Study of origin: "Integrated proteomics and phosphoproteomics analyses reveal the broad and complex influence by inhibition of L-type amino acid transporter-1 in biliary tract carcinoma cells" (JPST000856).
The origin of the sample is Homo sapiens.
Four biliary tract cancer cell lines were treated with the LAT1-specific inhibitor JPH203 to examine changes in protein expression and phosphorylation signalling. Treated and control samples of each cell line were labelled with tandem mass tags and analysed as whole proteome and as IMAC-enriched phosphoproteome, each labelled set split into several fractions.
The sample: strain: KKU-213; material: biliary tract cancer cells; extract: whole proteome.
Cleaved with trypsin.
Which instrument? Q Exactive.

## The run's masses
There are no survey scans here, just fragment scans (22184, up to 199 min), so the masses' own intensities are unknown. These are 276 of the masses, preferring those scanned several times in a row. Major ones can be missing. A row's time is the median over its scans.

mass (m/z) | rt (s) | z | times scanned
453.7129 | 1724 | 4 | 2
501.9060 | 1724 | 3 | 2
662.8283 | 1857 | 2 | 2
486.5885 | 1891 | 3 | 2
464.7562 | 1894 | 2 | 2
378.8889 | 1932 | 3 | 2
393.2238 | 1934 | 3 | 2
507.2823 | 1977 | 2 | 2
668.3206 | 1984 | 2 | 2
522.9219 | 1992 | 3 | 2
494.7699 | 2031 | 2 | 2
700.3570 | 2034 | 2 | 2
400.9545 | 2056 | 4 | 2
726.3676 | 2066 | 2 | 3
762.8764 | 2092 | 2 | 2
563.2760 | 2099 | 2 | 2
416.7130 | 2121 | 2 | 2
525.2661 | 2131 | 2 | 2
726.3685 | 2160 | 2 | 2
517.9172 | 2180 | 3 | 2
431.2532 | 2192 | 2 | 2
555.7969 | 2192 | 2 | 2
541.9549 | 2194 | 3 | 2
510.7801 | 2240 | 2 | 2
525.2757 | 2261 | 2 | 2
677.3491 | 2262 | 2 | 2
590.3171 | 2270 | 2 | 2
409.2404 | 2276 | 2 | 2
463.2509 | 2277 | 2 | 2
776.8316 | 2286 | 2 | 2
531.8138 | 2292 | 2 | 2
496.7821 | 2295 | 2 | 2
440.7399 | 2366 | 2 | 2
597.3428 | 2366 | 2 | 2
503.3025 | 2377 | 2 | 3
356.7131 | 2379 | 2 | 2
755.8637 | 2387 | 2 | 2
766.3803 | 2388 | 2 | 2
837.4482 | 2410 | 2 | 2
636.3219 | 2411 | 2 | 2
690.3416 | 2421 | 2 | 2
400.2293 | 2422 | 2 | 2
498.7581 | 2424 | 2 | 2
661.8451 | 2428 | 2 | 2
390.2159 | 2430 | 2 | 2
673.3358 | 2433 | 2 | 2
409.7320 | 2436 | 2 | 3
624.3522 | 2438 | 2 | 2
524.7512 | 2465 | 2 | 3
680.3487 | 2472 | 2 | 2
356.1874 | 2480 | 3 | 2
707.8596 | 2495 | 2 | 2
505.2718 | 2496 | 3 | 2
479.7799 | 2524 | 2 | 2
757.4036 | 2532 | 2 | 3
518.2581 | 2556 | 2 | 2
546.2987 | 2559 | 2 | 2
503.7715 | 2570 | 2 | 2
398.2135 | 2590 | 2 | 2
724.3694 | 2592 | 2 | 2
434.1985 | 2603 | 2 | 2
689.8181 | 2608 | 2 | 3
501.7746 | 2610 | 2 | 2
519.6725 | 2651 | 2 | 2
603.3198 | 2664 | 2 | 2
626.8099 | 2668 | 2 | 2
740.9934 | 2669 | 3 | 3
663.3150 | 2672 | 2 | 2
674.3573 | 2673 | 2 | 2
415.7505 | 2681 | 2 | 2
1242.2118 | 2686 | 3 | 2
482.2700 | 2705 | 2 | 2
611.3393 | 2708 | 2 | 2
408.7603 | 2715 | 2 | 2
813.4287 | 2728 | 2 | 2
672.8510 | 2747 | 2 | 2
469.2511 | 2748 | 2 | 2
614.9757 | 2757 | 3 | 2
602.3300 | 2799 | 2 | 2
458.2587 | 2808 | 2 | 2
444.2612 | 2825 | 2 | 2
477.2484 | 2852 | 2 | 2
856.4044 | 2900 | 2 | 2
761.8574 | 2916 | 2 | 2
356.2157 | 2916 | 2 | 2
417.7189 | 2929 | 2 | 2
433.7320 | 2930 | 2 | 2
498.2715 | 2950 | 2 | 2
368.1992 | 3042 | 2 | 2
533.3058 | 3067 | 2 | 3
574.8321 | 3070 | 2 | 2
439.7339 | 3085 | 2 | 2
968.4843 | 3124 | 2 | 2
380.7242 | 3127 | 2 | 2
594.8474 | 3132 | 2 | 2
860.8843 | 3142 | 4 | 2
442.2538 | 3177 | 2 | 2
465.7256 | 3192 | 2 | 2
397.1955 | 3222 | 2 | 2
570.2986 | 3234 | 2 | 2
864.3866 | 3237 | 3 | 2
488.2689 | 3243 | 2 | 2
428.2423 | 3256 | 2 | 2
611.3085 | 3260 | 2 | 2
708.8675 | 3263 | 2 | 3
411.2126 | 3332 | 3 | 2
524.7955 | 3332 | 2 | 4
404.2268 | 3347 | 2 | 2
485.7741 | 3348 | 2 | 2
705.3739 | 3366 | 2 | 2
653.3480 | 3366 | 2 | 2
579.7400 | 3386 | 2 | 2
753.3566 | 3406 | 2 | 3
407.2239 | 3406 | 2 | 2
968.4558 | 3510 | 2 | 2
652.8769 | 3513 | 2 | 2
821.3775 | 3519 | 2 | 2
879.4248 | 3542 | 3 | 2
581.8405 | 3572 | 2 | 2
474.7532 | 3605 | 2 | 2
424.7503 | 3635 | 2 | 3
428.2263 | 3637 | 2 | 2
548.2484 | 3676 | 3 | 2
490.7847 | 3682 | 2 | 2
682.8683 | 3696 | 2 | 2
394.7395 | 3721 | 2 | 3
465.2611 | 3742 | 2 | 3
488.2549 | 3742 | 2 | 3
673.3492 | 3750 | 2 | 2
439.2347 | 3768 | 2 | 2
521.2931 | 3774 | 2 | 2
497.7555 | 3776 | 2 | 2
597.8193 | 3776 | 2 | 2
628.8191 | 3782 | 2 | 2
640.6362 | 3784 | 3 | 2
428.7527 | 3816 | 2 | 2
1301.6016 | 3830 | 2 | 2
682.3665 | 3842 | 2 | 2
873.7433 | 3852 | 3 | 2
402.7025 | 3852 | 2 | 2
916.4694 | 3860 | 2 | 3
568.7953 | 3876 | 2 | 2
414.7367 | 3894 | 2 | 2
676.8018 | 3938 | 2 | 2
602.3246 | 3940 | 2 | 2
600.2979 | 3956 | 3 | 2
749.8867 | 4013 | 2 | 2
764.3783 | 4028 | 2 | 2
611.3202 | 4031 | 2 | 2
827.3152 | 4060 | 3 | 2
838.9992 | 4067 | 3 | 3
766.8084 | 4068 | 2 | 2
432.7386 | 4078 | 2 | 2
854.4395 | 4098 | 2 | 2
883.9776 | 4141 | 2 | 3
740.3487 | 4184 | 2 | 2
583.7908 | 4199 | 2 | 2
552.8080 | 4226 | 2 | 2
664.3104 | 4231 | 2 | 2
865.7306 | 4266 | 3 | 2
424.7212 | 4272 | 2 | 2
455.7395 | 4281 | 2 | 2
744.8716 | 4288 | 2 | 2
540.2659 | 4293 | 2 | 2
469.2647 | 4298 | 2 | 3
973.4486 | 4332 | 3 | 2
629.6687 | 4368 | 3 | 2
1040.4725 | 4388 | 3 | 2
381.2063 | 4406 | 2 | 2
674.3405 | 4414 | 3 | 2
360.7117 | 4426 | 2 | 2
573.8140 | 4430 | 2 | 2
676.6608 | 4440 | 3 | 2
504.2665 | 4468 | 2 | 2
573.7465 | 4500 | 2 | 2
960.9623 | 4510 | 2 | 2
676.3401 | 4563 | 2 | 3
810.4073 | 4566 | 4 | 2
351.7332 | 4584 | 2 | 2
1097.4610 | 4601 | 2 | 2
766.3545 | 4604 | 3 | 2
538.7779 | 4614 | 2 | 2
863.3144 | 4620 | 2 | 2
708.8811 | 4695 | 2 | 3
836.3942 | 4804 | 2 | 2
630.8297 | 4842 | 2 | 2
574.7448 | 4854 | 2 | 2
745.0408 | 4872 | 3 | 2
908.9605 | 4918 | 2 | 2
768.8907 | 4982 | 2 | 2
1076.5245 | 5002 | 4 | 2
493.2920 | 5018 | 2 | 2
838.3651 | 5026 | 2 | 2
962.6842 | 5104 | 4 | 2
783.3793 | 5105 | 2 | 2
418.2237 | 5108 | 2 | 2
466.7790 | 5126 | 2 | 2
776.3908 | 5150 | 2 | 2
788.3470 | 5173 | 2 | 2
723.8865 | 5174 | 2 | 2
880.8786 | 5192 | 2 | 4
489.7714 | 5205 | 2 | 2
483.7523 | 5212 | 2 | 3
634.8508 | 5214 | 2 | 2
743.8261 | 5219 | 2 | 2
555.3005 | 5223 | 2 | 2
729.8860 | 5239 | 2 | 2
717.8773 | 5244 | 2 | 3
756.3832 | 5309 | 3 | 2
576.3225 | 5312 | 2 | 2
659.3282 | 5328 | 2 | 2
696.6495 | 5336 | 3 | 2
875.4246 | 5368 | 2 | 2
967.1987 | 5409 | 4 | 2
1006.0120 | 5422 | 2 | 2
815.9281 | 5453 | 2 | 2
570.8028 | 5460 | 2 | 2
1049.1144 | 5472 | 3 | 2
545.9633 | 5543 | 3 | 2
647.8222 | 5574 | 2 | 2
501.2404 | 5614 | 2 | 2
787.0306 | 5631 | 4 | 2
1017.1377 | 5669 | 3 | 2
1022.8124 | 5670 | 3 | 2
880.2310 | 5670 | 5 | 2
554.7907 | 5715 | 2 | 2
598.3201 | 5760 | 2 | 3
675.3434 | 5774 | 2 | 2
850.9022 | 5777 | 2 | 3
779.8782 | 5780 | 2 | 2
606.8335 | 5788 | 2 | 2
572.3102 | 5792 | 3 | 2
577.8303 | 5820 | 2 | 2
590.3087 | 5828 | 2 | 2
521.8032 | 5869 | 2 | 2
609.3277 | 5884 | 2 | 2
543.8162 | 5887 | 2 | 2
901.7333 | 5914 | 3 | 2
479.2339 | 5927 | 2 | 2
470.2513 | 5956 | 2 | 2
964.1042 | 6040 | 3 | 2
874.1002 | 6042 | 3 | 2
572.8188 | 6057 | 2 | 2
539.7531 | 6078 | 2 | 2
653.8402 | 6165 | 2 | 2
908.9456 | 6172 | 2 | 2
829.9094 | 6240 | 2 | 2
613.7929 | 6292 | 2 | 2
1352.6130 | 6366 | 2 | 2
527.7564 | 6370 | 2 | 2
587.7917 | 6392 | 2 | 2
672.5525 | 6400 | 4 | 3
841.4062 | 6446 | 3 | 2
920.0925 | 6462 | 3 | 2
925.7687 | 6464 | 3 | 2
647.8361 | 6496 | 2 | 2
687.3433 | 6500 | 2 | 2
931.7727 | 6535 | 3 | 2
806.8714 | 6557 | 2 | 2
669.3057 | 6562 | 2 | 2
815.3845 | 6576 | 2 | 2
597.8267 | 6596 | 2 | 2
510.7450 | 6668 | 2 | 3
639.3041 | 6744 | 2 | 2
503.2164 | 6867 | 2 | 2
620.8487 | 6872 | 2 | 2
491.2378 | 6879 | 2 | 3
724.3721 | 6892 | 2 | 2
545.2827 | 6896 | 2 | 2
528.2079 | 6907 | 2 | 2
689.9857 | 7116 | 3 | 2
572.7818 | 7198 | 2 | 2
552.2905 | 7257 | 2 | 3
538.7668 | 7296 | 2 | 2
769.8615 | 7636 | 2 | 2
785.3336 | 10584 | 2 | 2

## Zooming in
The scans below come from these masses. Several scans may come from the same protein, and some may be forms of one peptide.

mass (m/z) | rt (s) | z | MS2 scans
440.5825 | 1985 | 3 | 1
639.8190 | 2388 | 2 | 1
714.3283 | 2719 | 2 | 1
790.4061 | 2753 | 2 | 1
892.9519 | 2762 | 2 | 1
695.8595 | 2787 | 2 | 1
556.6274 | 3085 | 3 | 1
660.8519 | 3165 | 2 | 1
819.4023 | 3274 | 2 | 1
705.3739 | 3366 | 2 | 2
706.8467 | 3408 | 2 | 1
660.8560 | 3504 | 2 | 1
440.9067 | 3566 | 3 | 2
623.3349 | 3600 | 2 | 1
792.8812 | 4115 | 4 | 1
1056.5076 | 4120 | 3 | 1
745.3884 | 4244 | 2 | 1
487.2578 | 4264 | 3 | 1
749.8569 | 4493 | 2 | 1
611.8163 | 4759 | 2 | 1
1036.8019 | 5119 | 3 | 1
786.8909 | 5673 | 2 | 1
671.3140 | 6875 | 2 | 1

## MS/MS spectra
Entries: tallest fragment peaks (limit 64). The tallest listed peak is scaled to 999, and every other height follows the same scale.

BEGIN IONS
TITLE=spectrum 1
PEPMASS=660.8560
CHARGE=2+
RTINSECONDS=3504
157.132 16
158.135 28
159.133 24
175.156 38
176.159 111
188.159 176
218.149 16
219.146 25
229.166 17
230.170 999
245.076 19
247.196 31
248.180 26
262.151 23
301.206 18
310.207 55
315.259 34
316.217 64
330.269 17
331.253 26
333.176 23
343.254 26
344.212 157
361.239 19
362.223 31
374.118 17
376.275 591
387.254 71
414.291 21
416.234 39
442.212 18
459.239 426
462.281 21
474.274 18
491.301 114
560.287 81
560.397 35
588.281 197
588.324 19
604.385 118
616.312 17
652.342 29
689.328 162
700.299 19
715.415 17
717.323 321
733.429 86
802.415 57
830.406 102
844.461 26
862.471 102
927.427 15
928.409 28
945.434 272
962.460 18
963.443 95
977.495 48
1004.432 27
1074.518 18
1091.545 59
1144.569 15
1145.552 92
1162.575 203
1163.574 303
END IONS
Ion assignments:
m/z 376.275: y1 +K(+229.16)
m/z 491.301: y2 +N(+0.98)
m/z 604.385: y3 +L
m/z 733.429: y4 +E
m/z 862.471: y5 +E
m/z 977.495: y6 +D
m/z 344.212: b1 +(+229.16)-N
m/z 459.239: b2 +D
m/z 588.281: b3 +E
m/z 717.323: b4 +E
m/z 830.406: b5 +L
m/z 945.434: b6 +N(+0.98)
m/z 474.274: y2-NH3
m/z 715.415: y4-H2O
m/z 844.461: y5-H2O
m/z 442.212: b2-NH3
m/z 700.299: b4-NH3
m/z 927.427: b6-H2O
m/z 928.409: b6-NH3
m/z 316.217: a1
m/z 560.287: a3
m/z 689.328: a4
m/z 802.415: a5
m/z 652.342: prec-NH3²⁺
m/z 245.076: internal DE
m/z 374.118: internal DEE
m/z 230.170: tag ion
Likeliest peptide: (+229.16)-NDEELN(+0.98)K(+229.16) [very strong, 99%]

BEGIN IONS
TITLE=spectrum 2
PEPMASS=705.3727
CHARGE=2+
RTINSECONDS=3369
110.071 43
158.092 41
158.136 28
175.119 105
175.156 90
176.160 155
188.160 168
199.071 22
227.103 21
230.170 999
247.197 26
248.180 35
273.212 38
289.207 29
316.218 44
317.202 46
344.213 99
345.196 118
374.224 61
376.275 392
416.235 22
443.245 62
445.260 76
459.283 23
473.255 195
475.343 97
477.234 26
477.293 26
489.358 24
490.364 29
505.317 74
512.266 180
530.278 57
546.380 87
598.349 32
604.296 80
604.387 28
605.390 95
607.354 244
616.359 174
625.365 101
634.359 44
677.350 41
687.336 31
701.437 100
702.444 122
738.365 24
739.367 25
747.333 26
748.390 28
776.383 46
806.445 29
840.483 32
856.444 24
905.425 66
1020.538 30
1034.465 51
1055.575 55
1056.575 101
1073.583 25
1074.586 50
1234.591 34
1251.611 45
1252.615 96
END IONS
Ion assignments:
m/z 376.275: y1 +K(+229.16)
m/z 505.317: y2 +E
m/z 634.359: y3 +E
m/z 806.445: y5 +TA
m/z 344.213: b1 +(+229.16)-N
m/z 473.255: b2 +E
m/z 604.296: b3 +M
m/z 776.383: b5 +TA
m/z 905.425: b6 +E
m/z 1034.465: b7 +E
m/z 687.336: b4-H2O
m/z 316.218: a1
m/z 445.260: a2
m/z 748.390: a5
m/z 230.170: tag ion
Likeliest peptide: (+229.16)-NEMTAEEK(+229.16) [very strong, 99%]

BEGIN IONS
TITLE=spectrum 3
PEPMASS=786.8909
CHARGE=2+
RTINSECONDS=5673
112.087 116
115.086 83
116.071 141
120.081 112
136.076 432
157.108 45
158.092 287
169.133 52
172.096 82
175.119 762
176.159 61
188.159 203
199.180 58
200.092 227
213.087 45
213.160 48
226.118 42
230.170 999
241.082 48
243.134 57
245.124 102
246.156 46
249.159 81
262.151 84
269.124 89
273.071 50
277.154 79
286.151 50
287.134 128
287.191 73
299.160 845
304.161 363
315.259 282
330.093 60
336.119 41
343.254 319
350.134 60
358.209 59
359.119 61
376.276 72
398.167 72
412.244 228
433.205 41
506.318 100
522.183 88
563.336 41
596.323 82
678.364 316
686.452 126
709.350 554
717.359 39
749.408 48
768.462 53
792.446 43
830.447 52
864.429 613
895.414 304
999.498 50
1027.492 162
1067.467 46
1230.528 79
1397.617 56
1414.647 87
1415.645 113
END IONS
Ion assignments:
m/z 175.119: y1 +R
m/z 304.161: y2 +E
m/z 433.205: y3 +E
m/z 709.350: y5 +YL
m/z 895.414: y7 +AD
m/z 1067.467: y9 +GD
m/z 1230.528: y10 +Y
m/z 343.254: b1 +(+229.16)-L
m/z 506.318: b2 +Y
m/z 563.336: b3 +G
m/z 678.364: b4 +D
m/z 749.408: b5 +A
m/z 864.429: b6 +D
m/z 1027.492: b7 +Y
m/z 157.108: y1-H2O
m/z 158.092: y1-NH3
m/z 286.151: y2-H2O
m/z 287.134: y2-NH3
m/z 315.259: a1
m/z 999.498: a7
m/z 243.134: internal LE
m/z 249.159: internal YL-CO
m/z 277.154: internal YL
m/z 336.119: internal YGD
m/z 350.134: internal ADY
m/z 359.119: internal GDAD
m/z 112.087: immonium R-NH3
m/z 136.076: immonium Y
m/z 230.170: tag ion
Likeliest peptide: (+229.16)-LYGDADYLEER [very strong, 99%]

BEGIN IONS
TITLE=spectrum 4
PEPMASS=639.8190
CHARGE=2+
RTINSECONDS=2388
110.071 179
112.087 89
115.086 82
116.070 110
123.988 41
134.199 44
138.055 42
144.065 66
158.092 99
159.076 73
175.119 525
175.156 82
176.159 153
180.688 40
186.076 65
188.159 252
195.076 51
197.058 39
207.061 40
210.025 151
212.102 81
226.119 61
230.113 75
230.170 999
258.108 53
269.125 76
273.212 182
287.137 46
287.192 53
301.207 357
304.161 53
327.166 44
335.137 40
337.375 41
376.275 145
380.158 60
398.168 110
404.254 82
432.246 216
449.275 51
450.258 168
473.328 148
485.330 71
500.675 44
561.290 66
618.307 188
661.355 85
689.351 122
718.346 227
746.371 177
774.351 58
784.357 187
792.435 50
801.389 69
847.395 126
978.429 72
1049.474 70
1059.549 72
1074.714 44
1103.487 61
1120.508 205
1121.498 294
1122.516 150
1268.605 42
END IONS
Ion assignments:
m/z 175.119: y1 +R
m/z 304.161: y2 +E
m/z 718.346: y7
m/z 847.395: y8 +Q(+0.98)
m/z 978.429: y9 +M
m/z 301.207: b1 +(+229.16)-A
m/z 432.246: b2 +M
m/z 561.290: b3 +Q(+0.98)
m/z 618.307: b4 +G
m/z 689.351: b5 +A
m/z 746.371: b6 +G
m/z 158.092: y1-NH3
m/z 287.137: y2-NH3
m/z 273.212: a1
m/z 404.254: a2
m/z 661.355: a5
m/z 212.102: internal AGT-H2O
m/z 230.113: internal AGT
m/z 258.108: internal Q(+0.98)GA
m/z 112.087: immonium R-NH3
m/z 230.170: tag ion
Likeliest peptide: (+229.16)-AMQ(+0.98)GAGTQER [very strong, 99%]

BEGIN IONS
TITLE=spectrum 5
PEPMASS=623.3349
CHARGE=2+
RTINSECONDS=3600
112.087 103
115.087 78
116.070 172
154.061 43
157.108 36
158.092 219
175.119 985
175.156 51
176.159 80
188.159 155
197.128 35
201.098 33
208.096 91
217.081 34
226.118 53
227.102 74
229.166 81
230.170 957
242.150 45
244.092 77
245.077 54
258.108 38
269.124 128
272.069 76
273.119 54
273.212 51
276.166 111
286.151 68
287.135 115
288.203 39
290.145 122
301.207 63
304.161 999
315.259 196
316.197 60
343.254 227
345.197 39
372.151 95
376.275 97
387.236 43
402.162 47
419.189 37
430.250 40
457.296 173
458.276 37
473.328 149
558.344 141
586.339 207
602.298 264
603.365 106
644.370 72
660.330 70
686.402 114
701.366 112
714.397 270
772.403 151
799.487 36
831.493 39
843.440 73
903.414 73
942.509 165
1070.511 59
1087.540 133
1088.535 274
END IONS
Ion assignments:
m/z 175.119: y1 +R
m/z 304.161: y2 +E
m/z 419.189: y3 +D
m/z 660.330: y5 +QI
m/z 903.414: y7 +NE
m/z 343.254: b1 +(+229.16)-I
m/z 457.296: b2 +N
m/z 586.339: b3 +E
m/z 714.397: b4 +Q
m/z 942.509: b6 +ID
m/z 157.108: y1-H2O
m/z 158.092: y1-NH3
m/z 286.151: y2-H2O
m/z 287.135: y2-NH3
m/z 402.162: y3-NH3
m/z 315.259: a1
m/z 558.344: a3
m/z 686.402: a4
m/z 217.081: internal DE-CO
m/z 242.150: internal QI
m/z 244.092: internal NE
m/z 245.077: internal DE
m/z 258.108: internal EQ
m/z 372.151: internal NEQ
m/z 112.087: immonium R-NH3
m/z 230.170: tag ion
Likeliest peptide: (+229.16)-INEQIDER [very strong, 99%]

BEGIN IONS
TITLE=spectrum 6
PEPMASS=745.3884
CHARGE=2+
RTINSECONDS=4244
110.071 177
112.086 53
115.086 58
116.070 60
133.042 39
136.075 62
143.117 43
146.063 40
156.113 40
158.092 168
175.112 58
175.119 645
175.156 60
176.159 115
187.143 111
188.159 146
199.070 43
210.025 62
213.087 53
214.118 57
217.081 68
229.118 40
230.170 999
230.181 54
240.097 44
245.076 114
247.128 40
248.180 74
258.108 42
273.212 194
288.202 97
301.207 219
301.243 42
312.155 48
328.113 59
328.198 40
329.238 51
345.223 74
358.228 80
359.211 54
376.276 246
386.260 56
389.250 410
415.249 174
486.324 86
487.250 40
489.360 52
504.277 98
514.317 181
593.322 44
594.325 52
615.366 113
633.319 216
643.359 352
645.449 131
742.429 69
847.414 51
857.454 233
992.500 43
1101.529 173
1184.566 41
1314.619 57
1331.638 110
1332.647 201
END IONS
Ion assignments:
m/z 175.119: y1 +R
m/z 288.202: y2 +I
m/z 389.250: y3 +T
m/z 504.277: y4 +D
m/z 633.319: y5 +E
m/z 847.414: y7 +VD
m/z 301.207: b1 +(+229.16)-A
m/z 358.228: b2 +G
m/z 415.249: b3 +G
m/z 514.317: b4 +V
m/z 643.359: b5 +E
m/z 742.429: b6 +V
m/z 857.454: b7 +D
m/z 1101.529: b9 +ED
m/z 158.092: y1-NH3
m/z 487.250: y4-NH3
m/z 1184.566: b10-H2O
m/z 273.212: a1
m/z 486.324: a4
m/z 615.366: a5
m/z 199.070: internal DT-H2O
m/z 214.118: internal GGV
m/z 217.081: internal DT
m/z 229.118: internal VE
m/z 245.076: internal DE
m/z 112.086: immonium R-NH3
m/z 230.170: tag ion
Likeliest peptide: (+229.16)-AGGVEVDEDTIR [very strong, 99%]

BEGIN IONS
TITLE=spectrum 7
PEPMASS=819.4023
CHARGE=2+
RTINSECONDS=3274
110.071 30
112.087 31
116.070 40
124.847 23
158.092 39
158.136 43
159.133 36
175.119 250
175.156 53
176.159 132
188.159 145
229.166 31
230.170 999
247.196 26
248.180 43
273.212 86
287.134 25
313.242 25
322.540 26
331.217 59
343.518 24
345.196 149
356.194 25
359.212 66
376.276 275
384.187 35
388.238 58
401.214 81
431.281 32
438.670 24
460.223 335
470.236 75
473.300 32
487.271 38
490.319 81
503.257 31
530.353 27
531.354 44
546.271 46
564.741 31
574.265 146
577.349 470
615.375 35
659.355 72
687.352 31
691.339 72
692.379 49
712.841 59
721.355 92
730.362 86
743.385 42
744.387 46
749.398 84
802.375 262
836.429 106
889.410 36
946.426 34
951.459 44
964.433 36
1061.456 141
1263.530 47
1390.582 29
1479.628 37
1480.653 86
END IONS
Ion assignments:
m/z 376.276: y1 +K(+229.16)
m/z 490.319: y2 +N
m/z 577.349: y3 +S
m/z 692.379: y4 +N(+0.98)
m/z 749.398: y5 +G
m/z 836.429: y6 +S
m/z 951.459: y7 +D
m/z 345.196: b1 +(+229.16)-D
m/z 460.223: b2 +D
m/z 574.265: b3 +N
m/z 687.352: b4 +L
m/z 802.375: b5 +D
m/z 889.410: b6 +S
m/z 946.426: b7 +G
m/z 1061.456: b8 +N(+0.98)
m/z 546.271: a3
m/z 659.355: a4
m/z 230.170: tag ion
Likeliest peptide: (+229.16)-DDNLDSGN(+0.98)SNK(+229.16) [very strong, 99%]

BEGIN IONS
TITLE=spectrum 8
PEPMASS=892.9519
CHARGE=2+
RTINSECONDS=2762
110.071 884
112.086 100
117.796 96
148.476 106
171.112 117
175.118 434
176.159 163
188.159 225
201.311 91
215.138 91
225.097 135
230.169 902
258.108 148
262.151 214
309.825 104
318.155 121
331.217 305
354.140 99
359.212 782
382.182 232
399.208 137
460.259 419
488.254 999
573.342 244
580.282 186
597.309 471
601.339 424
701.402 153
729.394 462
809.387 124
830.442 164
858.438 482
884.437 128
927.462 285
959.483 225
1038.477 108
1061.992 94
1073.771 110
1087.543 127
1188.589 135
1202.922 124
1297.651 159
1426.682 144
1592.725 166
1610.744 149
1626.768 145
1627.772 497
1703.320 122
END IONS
Ion assignments:
m/z 175.118: y1 +R
m/z 262.151: y2 +S
m/z 399.208: y3 +H
m/z 597.309: y5 +PT
m/z 927.462: y8 +TQT
m/z 1297.651: y11 +IQE
m/z 1426.682: y12 +E
m/z 359.212: b1 +(+229.16)-E
m/z 488.254: b2 +E
m/z 601.339: b3 +I
m/z 729.394: b4 +Q
m/z 858.438: b5 +E
m/z 959.483: b6 +T
m/z 1087.543: b7 +Q
m/z 1188.589: b8 +T
m/z 382.182: y3-NH3
m/z 580.282: y5-NH3
m/z 809.387: y7-NH3
m/z 331.217: a1
m/z 460.259: a2
m/z 573.342: a3
m/z 701.402: a4
m/z 830.442: a5
m/z 884.437: prec-NH3²⁺
m/z 225.097: internal HS
m/z 258.108: internal QE
m/z 110.071: immonium H
m/z 112.086: immonium R-NH3
m/z 230.169: tag ion
Likeliest peptide: (+229.16)-EEIQETQTPTHSR [very strong, 99%]

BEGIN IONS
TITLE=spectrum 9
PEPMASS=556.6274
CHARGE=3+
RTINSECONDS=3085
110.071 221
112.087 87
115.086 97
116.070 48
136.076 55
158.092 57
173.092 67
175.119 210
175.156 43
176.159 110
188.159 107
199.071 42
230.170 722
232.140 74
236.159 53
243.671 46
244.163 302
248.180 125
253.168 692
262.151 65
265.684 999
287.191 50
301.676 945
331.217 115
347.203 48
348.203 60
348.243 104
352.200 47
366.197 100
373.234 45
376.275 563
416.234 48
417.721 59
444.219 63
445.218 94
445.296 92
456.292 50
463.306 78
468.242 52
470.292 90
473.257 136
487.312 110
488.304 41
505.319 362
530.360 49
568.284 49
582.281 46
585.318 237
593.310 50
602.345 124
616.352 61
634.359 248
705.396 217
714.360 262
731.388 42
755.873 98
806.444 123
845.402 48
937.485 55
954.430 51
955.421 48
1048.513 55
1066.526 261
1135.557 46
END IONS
Against scan 2, the neutral mass is about 258.13 Da heavier. Recurring here: that scan's y1, y2, y3 and y5. Moved by the same mass: that scan's b1 to 602.345 (b3 here), b2 to 731.388 (b4 here).
Ion assignments:
m/z 376.275: y1 +K(+229.16)
m/z 505.319: y2 +E
m/z 634.359: y3 +E
m/z 705.396: y4 +A
m/z 806.444: y5 +T
m/z 937.485: y6 +M
m/z 1066.526: y7 +E
m/z 331.217: b1 +(+229.16)-T
m/z 244.163: b2²⁺ +R
m/z 602.345: b3 +N(+0.98)
m/z 301.676: b3²⁺
m/z 731.388: b4 +E
m/z 366.197: b4²⁺
m/z 582.281: b8²⁺
m/z 616.352: y3-H2O
m/z 1048.513: y7-H2O
m/z 470.292: b2-NH3
m/z 585.318: b3-NH3
m/z 714.360: b4-NH3
m/z 845.402: b5-NH3
m/z 173.092: internal TA
m/z 112.087: immonium R-NH3
m/z 230.170: tag ion
Likeliest peptide: (+229.16)-TRN(+0.98)EMTAEEK(+229.16) [very strong, 99%]

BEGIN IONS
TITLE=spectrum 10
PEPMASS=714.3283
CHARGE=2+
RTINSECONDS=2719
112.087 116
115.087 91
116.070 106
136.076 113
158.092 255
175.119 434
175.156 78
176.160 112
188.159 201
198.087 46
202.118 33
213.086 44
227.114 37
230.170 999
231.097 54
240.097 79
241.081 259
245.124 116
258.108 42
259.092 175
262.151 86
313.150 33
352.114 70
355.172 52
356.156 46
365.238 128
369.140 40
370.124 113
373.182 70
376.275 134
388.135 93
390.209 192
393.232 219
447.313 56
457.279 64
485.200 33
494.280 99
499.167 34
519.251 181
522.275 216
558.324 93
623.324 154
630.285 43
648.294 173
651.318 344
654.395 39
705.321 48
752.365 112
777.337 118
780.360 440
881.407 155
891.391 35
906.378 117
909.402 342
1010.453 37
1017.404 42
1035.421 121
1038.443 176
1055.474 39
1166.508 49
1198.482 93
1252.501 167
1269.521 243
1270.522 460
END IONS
Ion assignments:
m/z 175.119: y1 +R
m/z 262.151: y2 +S
m/z 390.209: y3 +Q
m/z 519.251: y4 +E
m/z 648.294: y5 +E
m/z 777.337: y6 +E
m/z 906.378: y7 +E
m/z 1035.421: y8 +E
m/z 393.232: b1 +(+229.16)-Y
m/z 522.275: b2 +E
m/z 651.318: b3 +E
m/z 780.360: b4 +E
m/z 909.402: b5 +E
m/z 1038.443: b6 +E
m/z 1166.508: b7 +Q
m/z 158.092: y1-NH3
m/z 245.124: y2-NH3
m/z 373.182: y3-NH3
m/z 630.285: y5-H2O
m/z 1017.404: y8-H2O
m/z 891.391: b5-H2O
m/z 365.238: a1
m/z 494.280: a2
m/z 623.324: a3
m/z 752.365: a4
m/z 881.407: a5
m/z 1010.453: a6
m/z 705.321: prec-H2O²⁺
m/z 231.097: internal EE-CO
m/z 240.097: internal EQ-H2O
m/z 241.081: internal EE-H2O
m/z 258.108: internal EQ
m/z 259.092: internal EE
m/z 370.124: internal EEE-H2O
m/z 388.135: internal EEE
m/z 112.087: immonium R-NH3
m/z 136.076: immonium Y
m/z 230.170: tag ion
Likeliest peptide: (+229.16)-YEEEEEQSR [very strong, 99%]

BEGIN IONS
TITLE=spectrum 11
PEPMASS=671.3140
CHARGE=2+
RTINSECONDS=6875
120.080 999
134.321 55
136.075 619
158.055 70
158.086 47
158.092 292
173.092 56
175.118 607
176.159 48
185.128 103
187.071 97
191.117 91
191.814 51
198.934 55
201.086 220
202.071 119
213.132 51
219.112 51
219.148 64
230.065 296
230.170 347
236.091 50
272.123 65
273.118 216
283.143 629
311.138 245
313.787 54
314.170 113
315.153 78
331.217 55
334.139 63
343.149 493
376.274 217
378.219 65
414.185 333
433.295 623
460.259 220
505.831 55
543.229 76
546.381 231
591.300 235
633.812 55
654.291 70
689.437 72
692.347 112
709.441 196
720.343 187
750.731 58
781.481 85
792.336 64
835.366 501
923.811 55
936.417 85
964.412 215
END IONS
Ion assignments: no ion series assigned
Likeliest peptide: not identified

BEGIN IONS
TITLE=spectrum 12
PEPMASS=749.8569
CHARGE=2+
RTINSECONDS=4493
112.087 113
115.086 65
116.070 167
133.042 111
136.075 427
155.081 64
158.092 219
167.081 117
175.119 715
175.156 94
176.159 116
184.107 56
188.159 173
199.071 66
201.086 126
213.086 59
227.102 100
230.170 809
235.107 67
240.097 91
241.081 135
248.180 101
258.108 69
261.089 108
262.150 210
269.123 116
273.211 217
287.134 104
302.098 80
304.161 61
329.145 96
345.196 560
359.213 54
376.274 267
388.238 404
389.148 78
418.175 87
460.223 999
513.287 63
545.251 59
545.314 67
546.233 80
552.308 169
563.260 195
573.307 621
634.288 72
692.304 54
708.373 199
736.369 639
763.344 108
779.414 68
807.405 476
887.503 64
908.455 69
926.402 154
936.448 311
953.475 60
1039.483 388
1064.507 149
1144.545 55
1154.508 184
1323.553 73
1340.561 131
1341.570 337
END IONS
Ion assignments:
m/z 175.119: y1 +R
m/z 304.161: y2 +E
m/z 563.260: y4 +QM
m/z 692.304: y5 +E
m/z 763.344: y6 +A
m/z 926.402: y7 +Y
m/z 1039.483: y8 +L
m/z 1154.508: y9 +D
m/z 345.196: b1 +(+229.16)-D
m/z 460.223: b2 +D
m/z 573.307: b3 +L
m/z 736.369: b4 +Y
m/z 807.405: b5 +A
m/z 936.448: b6 +E
m/z 1064.507: b7 +Q
m/z 158.092: y1-NH3
m/z 287.134: y2-NH3
m/z 418.175: y3-NH3
m/z 545.251: y4-H2O
m/z 546.233: y4-NH3
m/z 545.314: a3
m/z 708.373: a4
m/z 779.414: a5
m/z 908.455: a6
m/z 201.086: internal AE
m/z 235.107: internal YA
m/z 240.097: internal EQ-H2O
m/z 258.108: internal EQ
m/z 261.089: internal ME
m/z 329.145: internal AEQ
m/z 389.148: internal EQM
m/z 112.087: immonium R-NH3
m/z 136.075: immonium Y
m/z 230.170: tag ion
Likeliest peptide: (+229.16)-DDLYAEQMER [very strong, 99%]

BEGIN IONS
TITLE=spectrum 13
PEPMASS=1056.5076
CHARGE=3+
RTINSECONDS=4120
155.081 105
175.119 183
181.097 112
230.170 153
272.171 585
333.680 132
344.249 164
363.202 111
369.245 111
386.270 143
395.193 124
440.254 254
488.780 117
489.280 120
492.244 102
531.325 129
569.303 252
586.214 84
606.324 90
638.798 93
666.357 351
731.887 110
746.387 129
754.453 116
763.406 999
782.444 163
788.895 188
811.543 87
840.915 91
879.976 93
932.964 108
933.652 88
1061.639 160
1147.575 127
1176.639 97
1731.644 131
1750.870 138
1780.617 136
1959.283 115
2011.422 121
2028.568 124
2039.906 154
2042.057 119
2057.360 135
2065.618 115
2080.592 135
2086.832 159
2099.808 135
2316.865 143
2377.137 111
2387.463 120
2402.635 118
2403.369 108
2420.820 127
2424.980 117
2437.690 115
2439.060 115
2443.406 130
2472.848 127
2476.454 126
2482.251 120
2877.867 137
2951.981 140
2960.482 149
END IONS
Ion assignments:
m/z 175.119: y1 +R
m/z 272.171: y2 +P
m/z 569.303: y5 +PAE
m/z 666.357: y6 +P
m/z 333.680: y6²⁺
m/z 763.406: y7 +P
m/z 1147.575: y11
m/z 386.270: b1 +(+229.16)-R
m/z 782.444: b7
m/z 440.254: b8²⁺ +P
m/z 488.780: b9²⁺ +P
m/z 788.895: b14²⁺
m/z 746.387: y7-NH3
m/z 754.453: a7
m/z 363.202: internal PPPA
m/z 395.193: internal PPAE
m/z 492.244: internal PPPAE
m/z 230.170: tag ion
m/z 489.280: b9²⁺+i
Likeliest peptide: (+229.16)-RPGGAGGPPIQDEDEGEEGPTEPPPAEPR [strong, 90%]

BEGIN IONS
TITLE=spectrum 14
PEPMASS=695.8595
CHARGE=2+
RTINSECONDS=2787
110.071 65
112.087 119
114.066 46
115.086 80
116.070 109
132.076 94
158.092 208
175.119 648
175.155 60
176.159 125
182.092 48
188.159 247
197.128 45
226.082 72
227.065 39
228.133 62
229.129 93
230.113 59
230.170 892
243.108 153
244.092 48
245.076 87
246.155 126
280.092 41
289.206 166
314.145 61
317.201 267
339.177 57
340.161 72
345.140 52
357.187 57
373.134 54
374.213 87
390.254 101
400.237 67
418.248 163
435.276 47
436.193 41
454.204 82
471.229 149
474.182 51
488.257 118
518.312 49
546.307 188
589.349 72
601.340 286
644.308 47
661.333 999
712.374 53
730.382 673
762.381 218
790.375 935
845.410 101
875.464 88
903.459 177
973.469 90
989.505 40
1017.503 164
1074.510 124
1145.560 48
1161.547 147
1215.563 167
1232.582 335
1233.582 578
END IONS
Ion assignments:
m/z 175.119: y1 +R
m/z 246.155: y2 +A
m/z 374.213: y3 +Q
m/z 488.257: y4 +N
m/z 601.340: y5 +I
m/z 730.382: y6 +E
m/z 845.410: y7 +D
m/z 973.469: y8 +Q
m/z 1074.510: y9 +T
m/z 317.201: b1 +(+229.16)-S
m/z 418.248: b2 +T
m/z 546.307: b3 +Q
m/z 661.333: b4 +D
m/z 790.375: b5 +E
m/z 903.459: b6 +I
m/z 1017.503: b7 +N
m/z 1145.560: b8 +Q
m/z 158.092: y1-NH3
m/z 229.129: y2-NH3
m/z 357.187: y3-NH3
m/z 471.229: y4-NH3
m/z 712.374: y6-H2O
m/z 400.237: b2-H2O
m/z 644.308: b4-NH3
m/z 289.206: a1
m/z 390.254: a2
m/z 518.312: a3
m/z 762.381: a5
m/z 875.464: a6
m/z 989.505: a7
m/z 227.065: internal DE-H2O
m/z 228.133: internal IN
m/z 230.113: internal TQ
m/z 243.108: internal NQ
m/z 244.092: internal QD
m/z 245.076: internal DE
m/z 314.145: internal NQA
m/z 345.140: internal TQD
m/z 373.134: internal QDE
m/z 474.182: internal TQDE
m/z 112.087: immonium R-NH3
m/z 230.170: tag ion
Likeliest peptide: (+229.16)-STQDEINQAR [very strong, 99%]

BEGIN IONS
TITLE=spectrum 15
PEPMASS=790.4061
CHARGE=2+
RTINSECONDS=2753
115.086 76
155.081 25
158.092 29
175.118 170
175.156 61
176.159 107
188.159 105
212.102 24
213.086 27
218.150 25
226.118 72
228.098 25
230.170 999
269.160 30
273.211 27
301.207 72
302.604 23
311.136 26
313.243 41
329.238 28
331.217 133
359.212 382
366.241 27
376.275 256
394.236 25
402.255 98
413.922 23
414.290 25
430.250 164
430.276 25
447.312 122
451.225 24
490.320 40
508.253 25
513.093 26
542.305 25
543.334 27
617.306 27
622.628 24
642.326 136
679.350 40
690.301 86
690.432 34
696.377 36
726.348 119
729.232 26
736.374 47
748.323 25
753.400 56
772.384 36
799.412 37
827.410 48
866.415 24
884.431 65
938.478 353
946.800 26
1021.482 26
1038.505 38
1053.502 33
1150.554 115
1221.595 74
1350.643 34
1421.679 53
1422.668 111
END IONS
Ion assignments:
m/z 175.118: y1 +R
m/z 542.305: y5
m/z 696.377: y7 +PG
m/z 753.400: y8 +G
m/z 938.478: y10 +GQ
m/z 1053.502: y11 +D
m/z 1150.554: y12 +P
m/z 1221.595: y13 +A
m/z 359.212: b1 +(+229.16)-E
m/z 430.250: b2 +A
m/z 642.326: b4 +PD
m/z 827.410: b6 +GQ
m/z 884.431: b7 +G
m/z 1038.505: b9 +PG
m/z 158.092: y1-NH3
m/z 679.350: y7-NH3
m/z 736.374: y8-NH3
m/z 866.415: b7-H2O
m/z 1021.482: b9-NH3
m/z 331.217: a1
m/z 402.255: a2
m/z 799.412: a6
m/z 155.081: internal GP
m/z 212.102: internal GPG
m/z 213.086: internal PD
m/z 226.118: internal PQ
m/z 230.170: tag ion
Likeliest peptide: (+229.16)-EAPDGQGPGPQAAR [very strong, 99%]

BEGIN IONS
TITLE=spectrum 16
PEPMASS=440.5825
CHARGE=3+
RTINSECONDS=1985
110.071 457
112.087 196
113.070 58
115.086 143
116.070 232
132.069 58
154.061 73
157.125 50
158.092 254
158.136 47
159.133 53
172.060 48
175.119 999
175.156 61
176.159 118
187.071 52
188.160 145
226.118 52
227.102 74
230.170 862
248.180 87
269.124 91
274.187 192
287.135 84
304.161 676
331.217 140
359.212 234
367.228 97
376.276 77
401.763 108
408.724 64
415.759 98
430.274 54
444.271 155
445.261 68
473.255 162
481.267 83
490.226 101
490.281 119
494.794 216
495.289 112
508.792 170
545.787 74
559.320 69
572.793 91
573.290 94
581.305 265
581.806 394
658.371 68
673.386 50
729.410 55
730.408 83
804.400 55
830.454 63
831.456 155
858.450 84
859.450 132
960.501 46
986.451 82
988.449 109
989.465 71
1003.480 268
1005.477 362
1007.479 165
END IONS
Ion assignments:
m/z 175.119: y1 +R
m/z 304.161: y2 +E
m/z 490.226: y4 +GE
m/z 481.267: y6²⁺ +NK(+229.16)
m/z 359.212: b1 +(+229.16)-E
m/z 473.255: b2 +N
m/z 415.759: b3²⁺ +K(+229.16)
m/z 444.271: b4²⁺ +G
m/z 508.792: b5²⁺ +E
m/z 158.092: y1-NH3
m/z 287.135: y2-NH3
m/z 830.454: y5-NH3
m/z 331.217: a1
m/z 445.261: a2
m/z 658.371: internal NK(+229.16)GE
m/z 112.087: immonium R-NH3
m/z 230.170: tag ion
Likeliest peptide: (+229.16)-ENK(+229.16)GEER [very strong, 98%]

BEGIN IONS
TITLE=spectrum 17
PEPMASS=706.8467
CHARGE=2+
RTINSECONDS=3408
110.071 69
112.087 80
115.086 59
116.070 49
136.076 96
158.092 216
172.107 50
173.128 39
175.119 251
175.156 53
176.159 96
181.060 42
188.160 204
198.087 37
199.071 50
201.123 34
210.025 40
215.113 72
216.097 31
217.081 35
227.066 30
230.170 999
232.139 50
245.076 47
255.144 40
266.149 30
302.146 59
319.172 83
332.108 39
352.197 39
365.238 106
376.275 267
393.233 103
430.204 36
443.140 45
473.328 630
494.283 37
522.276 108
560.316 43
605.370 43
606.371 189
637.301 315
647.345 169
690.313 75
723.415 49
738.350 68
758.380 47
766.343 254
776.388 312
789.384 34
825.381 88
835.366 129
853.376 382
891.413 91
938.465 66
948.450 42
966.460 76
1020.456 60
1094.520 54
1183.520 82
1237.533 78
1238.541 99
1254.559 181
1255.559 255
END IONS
Ion assignments:
m/z 175.119: y1 +R
m/z 647.345: y5
m/z 776.388: y6 +Q(+0.98)
m/z 891.413: y7 +D
m/z 1020.456: y8 +Q(+0.98)
m/z 393.233: b1 +(+229.16)-Y
m/z 522.276: b2 +Q(+0.98)
m/z 637.301: b3 +D
m/z 766.343: b4 +Q(+0.98)
m/z 158.092: y1-NH3
m/z 255.144: y2-NH3
m/z 758.380: y6-H2O
m/z 365.238: a1
m/z 494.283: a2
m/z 738.350: a4
m/z 112.087: immonium R-NH3
m/z 136.076: immonium Y
m/z 230.170: tag ion
Likeliest peptide: (+229.16)-YQ(+0.98)DQ(+0.98)DFLPR [very strong, 99%]

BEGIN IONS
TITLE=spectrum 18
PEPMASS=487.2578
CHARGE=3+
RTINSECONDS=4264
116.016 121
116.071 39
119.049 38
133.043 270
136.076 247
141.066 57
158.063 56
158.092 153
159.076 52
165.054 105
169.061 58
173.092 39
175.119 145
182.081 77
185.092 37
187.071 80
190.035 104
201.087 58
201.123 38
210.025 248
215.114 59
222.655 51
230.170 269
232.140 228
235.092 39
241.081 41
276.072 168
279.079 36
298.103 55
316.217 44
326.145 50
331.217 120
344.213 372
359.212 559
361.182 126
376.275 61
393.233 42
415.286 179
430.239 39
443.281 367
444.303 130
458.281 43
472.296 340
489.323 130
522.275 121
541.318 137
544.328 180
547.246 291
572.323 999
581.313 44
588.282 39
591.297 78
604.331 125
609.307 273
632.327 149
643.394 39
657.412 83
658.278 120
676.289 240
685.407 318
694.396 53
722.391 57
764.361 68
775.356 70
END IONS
Ion assignments:
m/z 175.119: y1 +R
m/z 232.140: y2 +G
m/z 361.182: y3 +E
m/z 547.246: y5 +GE
m/z 676.289: y6 +E
m/z 775.356: y7 +V
m/z 344.213: b1 +(+229.16)-N
m/z 443.281: b2 +V
m/z 572.323: b3 +E
m/z 685.407: b4 +L
m/z 158.092: y1-NH3
m/z 215.114: y2-NH3
m/z 658.278: y6-H2O
m/z 316.217: a1
m/z 415.286: a2
m/z 544.328: a3
m/z 657.412: a4
m/z 159.076: internal EG-CO
m/z 169.061: internal EG-H2O
m/z 187.071: internal EG
m/z 230.170: tag ion
Likeliest peptide: (+229.16)-NVELVEGEEGR [very strong, 99%]

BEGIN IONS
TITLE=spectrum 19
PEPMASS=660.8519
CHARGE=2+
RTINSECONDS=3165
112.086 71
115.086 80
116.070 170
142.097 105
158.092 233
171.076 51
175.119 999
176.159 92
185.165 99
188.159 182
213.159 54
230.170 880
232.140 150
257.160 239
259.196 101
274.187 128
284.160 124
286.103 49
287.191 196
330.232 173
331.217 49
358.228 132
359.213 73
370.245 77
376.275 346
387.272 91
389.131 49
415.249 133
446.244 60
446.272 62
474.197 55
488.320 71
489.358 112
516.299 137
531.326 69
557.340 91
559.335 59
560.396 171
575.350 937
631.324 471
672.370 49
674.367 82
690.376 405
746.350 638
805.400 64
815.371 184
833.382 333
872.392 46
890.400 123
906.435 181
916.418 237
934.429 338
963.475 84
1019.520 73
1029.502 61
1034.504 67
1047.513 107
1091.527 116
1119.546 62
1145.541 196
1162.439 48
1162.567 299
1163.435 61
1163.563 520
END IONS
Ion assignments:
m/z 175.119: y1 +R
m/z 274.187: y2 +V
m/z 387.272: y3 +L
m/z 488.320: y4 +T
m/z 575.350: y5 +S
m/z 690.376: y6 +D
m/z 805.400: y7 +D
m/z 963.475: y9 +GT
m/z 1034.504: y10 +A
m/z 287.191: b1 +(+229.16)-G
m/z 358.228: b2 +A
m/z 415.249: b3 +G
m/z 516.299: b4 +T
m/z 631.324: b5 +D
m/z 746.350: b6 +D
m/z 833.382: b7 +S
m/z 934.429: b8 +T
m/z 1047.513: b9 +L
m/z 158.092: y1-NH3
m/z 257.160: y2-NH3
m/z 370.245: y3-NH3
m/z 557.340: y5-H2O
m/z 672.370: y6-H2O
m/z 815.371: b7-H2O
m/z 916.418: b8-H2O
m/z 1029.502: b9-H2O
m/z 259.196: a1
m/z 330.232: a2
m/z 906.435: a8
m/z 1019.520: a9
m/z 185.165: internal LV-CO
m/z 213.159: internal LV
m/z 389.131: internal GTDD
m/z 112.086: immonium R-NH3
m/z 230.170: tag ion
Likeliest peptide: (+229.16)-GAGTDDSTLVR [very strong, 99%]

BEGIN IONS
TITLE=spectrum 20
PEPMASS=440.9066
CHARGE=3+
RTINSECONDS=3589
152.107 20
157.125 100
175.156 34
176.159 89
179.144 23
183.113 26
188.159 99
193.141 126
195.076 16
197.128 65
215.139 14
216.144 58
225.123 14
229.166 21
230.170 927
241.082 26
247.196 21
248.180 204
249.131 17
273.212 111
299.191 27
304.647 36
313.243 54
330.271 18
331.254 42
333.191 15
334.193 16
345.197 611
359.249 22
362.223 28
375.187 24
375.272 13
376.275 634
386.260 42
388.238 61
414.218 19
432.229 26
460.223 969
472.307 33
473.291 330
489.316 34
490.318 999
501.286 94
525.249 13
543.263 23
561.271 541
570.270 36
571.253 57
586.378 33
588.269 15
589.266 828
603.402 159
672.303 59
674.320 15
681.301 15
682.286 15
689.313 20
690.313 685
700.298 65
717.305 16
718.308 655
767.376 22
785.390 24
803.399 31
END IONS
Ion assignments:
m/z 376.275: y1 +K(+229.16)
m/z 490.318: y2 +N
m/z 603.402: y3 +L
m/z 345.197: b1 +(+229.16)-N(+0.98)
m/z 460.223: b2 +D
m/z 589.266: b3 +E
m/z 718.308: b4 +E
m/z 359.249: y1-NH3
m/z 472.307: y2-H2O
m/z 473.291: y2-NH3
m/z 586.378: y3-NH3
m/z 571.253: b3-H2O
m/z 700.298: b4-H2O
m/z 432.229: a2
m/z 561.271: a3
m/z 690.313: a4
m/z 230.170: tag ion
Likeliest peptide: (+229.16)-N(+0.98)DEELNK(+229.16) [very strong, 99%]

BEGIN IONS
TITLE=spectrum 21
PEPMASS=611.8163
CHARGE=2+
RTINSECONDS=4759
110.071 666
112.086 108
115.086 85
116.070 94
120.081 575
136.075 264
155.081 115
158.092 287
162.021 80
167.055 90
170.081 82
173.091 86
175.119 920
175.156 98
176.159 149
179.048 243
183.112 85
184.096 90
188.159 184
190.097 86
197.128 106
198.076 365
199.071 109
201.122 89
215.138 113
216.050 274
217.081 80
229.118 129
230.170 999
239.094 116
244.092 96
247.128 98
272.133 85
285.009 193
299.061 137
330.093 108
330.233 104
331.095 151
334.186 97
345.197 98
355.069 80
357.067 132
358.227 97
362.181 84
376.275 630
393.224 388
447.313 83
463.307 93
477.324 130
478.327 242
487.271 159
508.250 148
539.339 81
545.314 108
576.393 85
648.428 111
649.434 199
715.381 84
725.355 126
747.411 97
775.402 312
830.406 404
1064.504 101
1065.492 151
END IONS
Ion assignments:
m/z 175.119: y1 +R
m/z 393.224: y3 +AF
m/z 508.250: y4 +D
m/z 358.227: b1 +(+229.16)-Q
m/z 487.271: b2 +E
m/z 715.381: b4 +LD
m/z 830.406: b5 +D
m/z 158.092: y1-NH3
m/z 330.233: a1
m/z 112.086: immonium R-NH3
m/z 120.081: immonium F
m/z 230.170: tag ion
Likeliest peptide: (+229.16)-QELDDAFR [very strong, 99%]

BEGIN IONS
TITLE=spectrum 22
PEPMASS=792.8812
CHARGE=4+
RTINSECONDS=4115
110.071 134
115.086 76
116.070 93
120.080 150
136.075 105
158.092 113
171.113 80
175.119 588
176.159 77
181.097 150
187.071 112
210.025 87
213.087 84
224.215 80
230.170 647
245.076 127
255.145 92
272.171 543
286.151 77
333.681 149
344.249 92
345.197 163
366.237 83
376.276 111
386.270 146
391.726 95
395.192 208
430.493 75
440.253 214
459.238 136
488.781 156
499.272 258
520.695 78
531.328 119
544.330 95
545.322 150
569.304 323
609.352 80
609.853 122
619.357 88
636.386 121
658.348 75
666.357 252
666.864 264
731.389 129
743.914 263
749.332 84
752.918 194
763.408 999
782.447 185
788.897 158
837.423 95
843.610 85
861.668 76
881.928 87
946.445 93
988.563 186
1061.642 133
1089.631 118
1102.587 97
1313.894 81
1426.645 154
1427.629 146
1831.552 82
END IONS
Ion assignments:
m/z 175.119: y1 +R
m/z 272.171: y2 +P
m/z 569.304: y5 +PAE
m/z 666.357: y6 +P
m/z 333.681: y6²⁺
m/z 763.408: y7 +P
m/z 386.270: b1 +(+229.16)-R
m/z 782.447: b7
m/z 391.726: b7²⁺
m/z 440.253: b8²⁺ +P
m/z 488.781: b9²⁺ +P
m/z 1089.631: b10 +I
m/z 545.322: b10²⁺
m/z 609.352: b11²⁺ +Q
m/z 666.864: b12²⁺ +D
m/z 731.389: b13²⁺ +E
m/z 788.897: b14²⁺ +D
m/z 881.928: b16²⁺ +EG
m/z 946.445: b17²⁺ +E
m/z 158.092: y1-NH3
m/z 255.145: y2-NH3
m/z 658.348: b12-NH3²⁺
m/z 1061.642: a10
m/z 187.071: internal EG
m/z 245.076: internal DE
m/z 395.192: internal PPAE
m/z 230.170: tag ion
m/z 609.853: b11²⁺+i
Likeliest peptide: (+229.16)-RPGGAGGPPIQDEDEGEEGPTEPPPAEPR selected as M+1 [very strong, 99%]

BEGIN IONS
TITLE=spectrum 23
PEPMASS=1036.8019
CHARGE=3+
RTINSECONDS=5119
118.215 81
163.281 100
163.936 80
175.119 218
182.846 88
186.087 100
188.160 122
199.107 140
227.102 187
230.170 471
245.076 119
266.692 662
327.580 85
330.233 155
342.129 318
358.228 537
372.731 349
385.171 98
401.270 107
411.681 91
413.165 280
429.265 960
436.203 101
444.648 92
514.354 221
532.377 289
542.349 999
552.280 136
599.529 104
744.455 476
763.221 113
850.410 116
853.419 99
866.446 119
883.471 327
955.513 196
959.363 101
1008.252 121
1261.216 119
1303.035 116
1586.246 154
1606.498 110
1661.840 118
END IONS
Ion assignments:
m/z 175.119: y1 +R
m/z 532.377: y2 +K(+229.16)
m/z 266.692: y2²⁺
m/z 744.455: y4 +PD
m/z 372.731: y4²⁺
m/z 552.280: y7²⁺ +EDD
m/z 358.228: b1 +(+229.16)-Q
m/z 429.265: b2 +A
m/z 542.349: b3 +I
m/z 883.471: b6 +PED
m/z 866.446: b6-NH3
m/z 330.233: a1
m/z 401.270: a2
m/z 514.354: a3
m/z 199.107: internal PE-CO
m/z 227.102: internal PE
m/z 245.076: internal ED
m/z 342.129: internal PED
m/z 413.165: internal PEDA
m/z 230.170: tag ion
Likeliest peptide: (+229.16)-QAIPEDAIPEES(+79.97)GDEDEDDPDK(+229.16)R [strong, 90%]

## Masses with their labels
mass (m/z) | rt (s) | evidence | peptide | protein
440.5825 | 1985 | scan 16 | (+229.16)-ENK(+229.16)GEER | HK2
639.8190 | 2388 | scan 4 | (+229.16)-AMQ(+0.98)GAGTQER | ANXA7
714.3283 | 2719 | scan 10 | (+229.16)-YEEEEEQSR | SUPT16H
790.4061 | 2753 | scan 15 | (+229.16)-EAPDGQGPGPQAAR | PPP1R12C
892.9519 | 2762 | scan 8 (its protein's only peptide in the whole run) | (+229.16)-EEIQETQTPTHSR | NIFK (rests on one peptide)
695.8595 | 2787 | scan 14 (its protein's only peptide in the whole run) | (+229.16)-STQDEINQAR | EPS15L1 (rests on one peptide)
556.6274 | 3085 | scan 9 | (+229.16)-TRN(+0.98)EMTAEEK(+229.16) | SUPT16H
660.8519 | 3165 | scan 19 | (+229.16)-GAGTDDSTLVR | ANXA7
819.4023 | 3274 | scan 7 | (+229.16)-DDNLDSGN(+0.98)SNK(+229.16) | MDN1
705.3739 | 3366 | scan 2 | (+229.16)-NEMTAEEK(+229.16) | SUPT16H
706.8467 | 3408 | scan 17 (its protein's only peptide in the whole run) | (+229.16)-YQ(+0.98)DQ(+0.98)DFLPR | CCDC15 (rests on one peptide)
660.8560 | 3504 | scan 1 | (+229.16)-NDEELN(+0.98)K(+229.16) | H2AX (or a close relative)
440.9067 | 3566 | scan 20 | (+229.16)-N(+0.98)DEELNK(+229.16) | H2AX (or a close relative)
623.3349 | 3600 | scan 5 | (+229.16)-INEQIDER | MDN1
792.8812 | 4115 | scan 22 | (+229.16)-RPGGAGGPPIQDEDEGEEGPTEPPPAEPR selected as M+1 | PPP1R12C
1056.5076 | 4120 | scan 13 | (+229.16)-RPGGAGGPPIQDEDEGEEGPTEPPPAEPR | PPP1R12C
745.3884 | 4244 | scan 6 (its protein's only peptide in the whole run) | (+229.16)-AGGVEVDEDTIR | HS6ST1 (rests on one peptide)
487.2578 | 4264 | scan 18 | (+229.16)-NVELVEGEEGR | HK2
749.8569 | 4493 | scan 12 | (+229.16)-DDLYAEQMER | SUPT16H
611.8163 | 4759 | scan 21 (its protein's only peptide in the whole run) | (+229.16)-QELDDAFR | CDC42BPA (rests on one peptide)
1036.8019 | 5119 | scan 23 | (+229.16)-QAIPEDAIPEES(+79.97)GDEDEDDPDK(+229.16)R | HDAC1
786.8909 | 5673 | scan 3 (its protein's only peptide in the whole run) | (+229.16)-LYGDADYLEER | CTPS1 (rests on one peptide)
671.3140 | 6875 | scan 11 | unlabelled | -

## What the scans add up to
- Scans 2, 9, 10 and 12: 4 peptides of FACT complex subunit SPT16 (SUPT16H, Q9Y5B9). These scans cover residues 464-473, 761-770 and 1006-1014 of its 1047 residues.
- Scans 4 and 19: 2 peptides of Annexin A7 (ANXA7, P20073). These scans cover residues 269-278 and 431-441 of its 488 residues.
- Scans 5 and 7: 2 peptides of Midasin (MDN1, Q9NU22). These scans cover residues 4813-4823 and 4849-4856 of its 5596 residues.
- Scans 13, 15 and 22: 2 peptides of Protein phosphatase 1 regulatory subunit 12C (PPP1R12C, Q9BZL4). These scans cover residues 364-392 and 610-623 of its 782 residues.
- Scans 16 and 18: 2 peptides of Hexokinase-2 (HK2, P52789). These scans cover residues 399-405 and 692-702 of its 917 residues.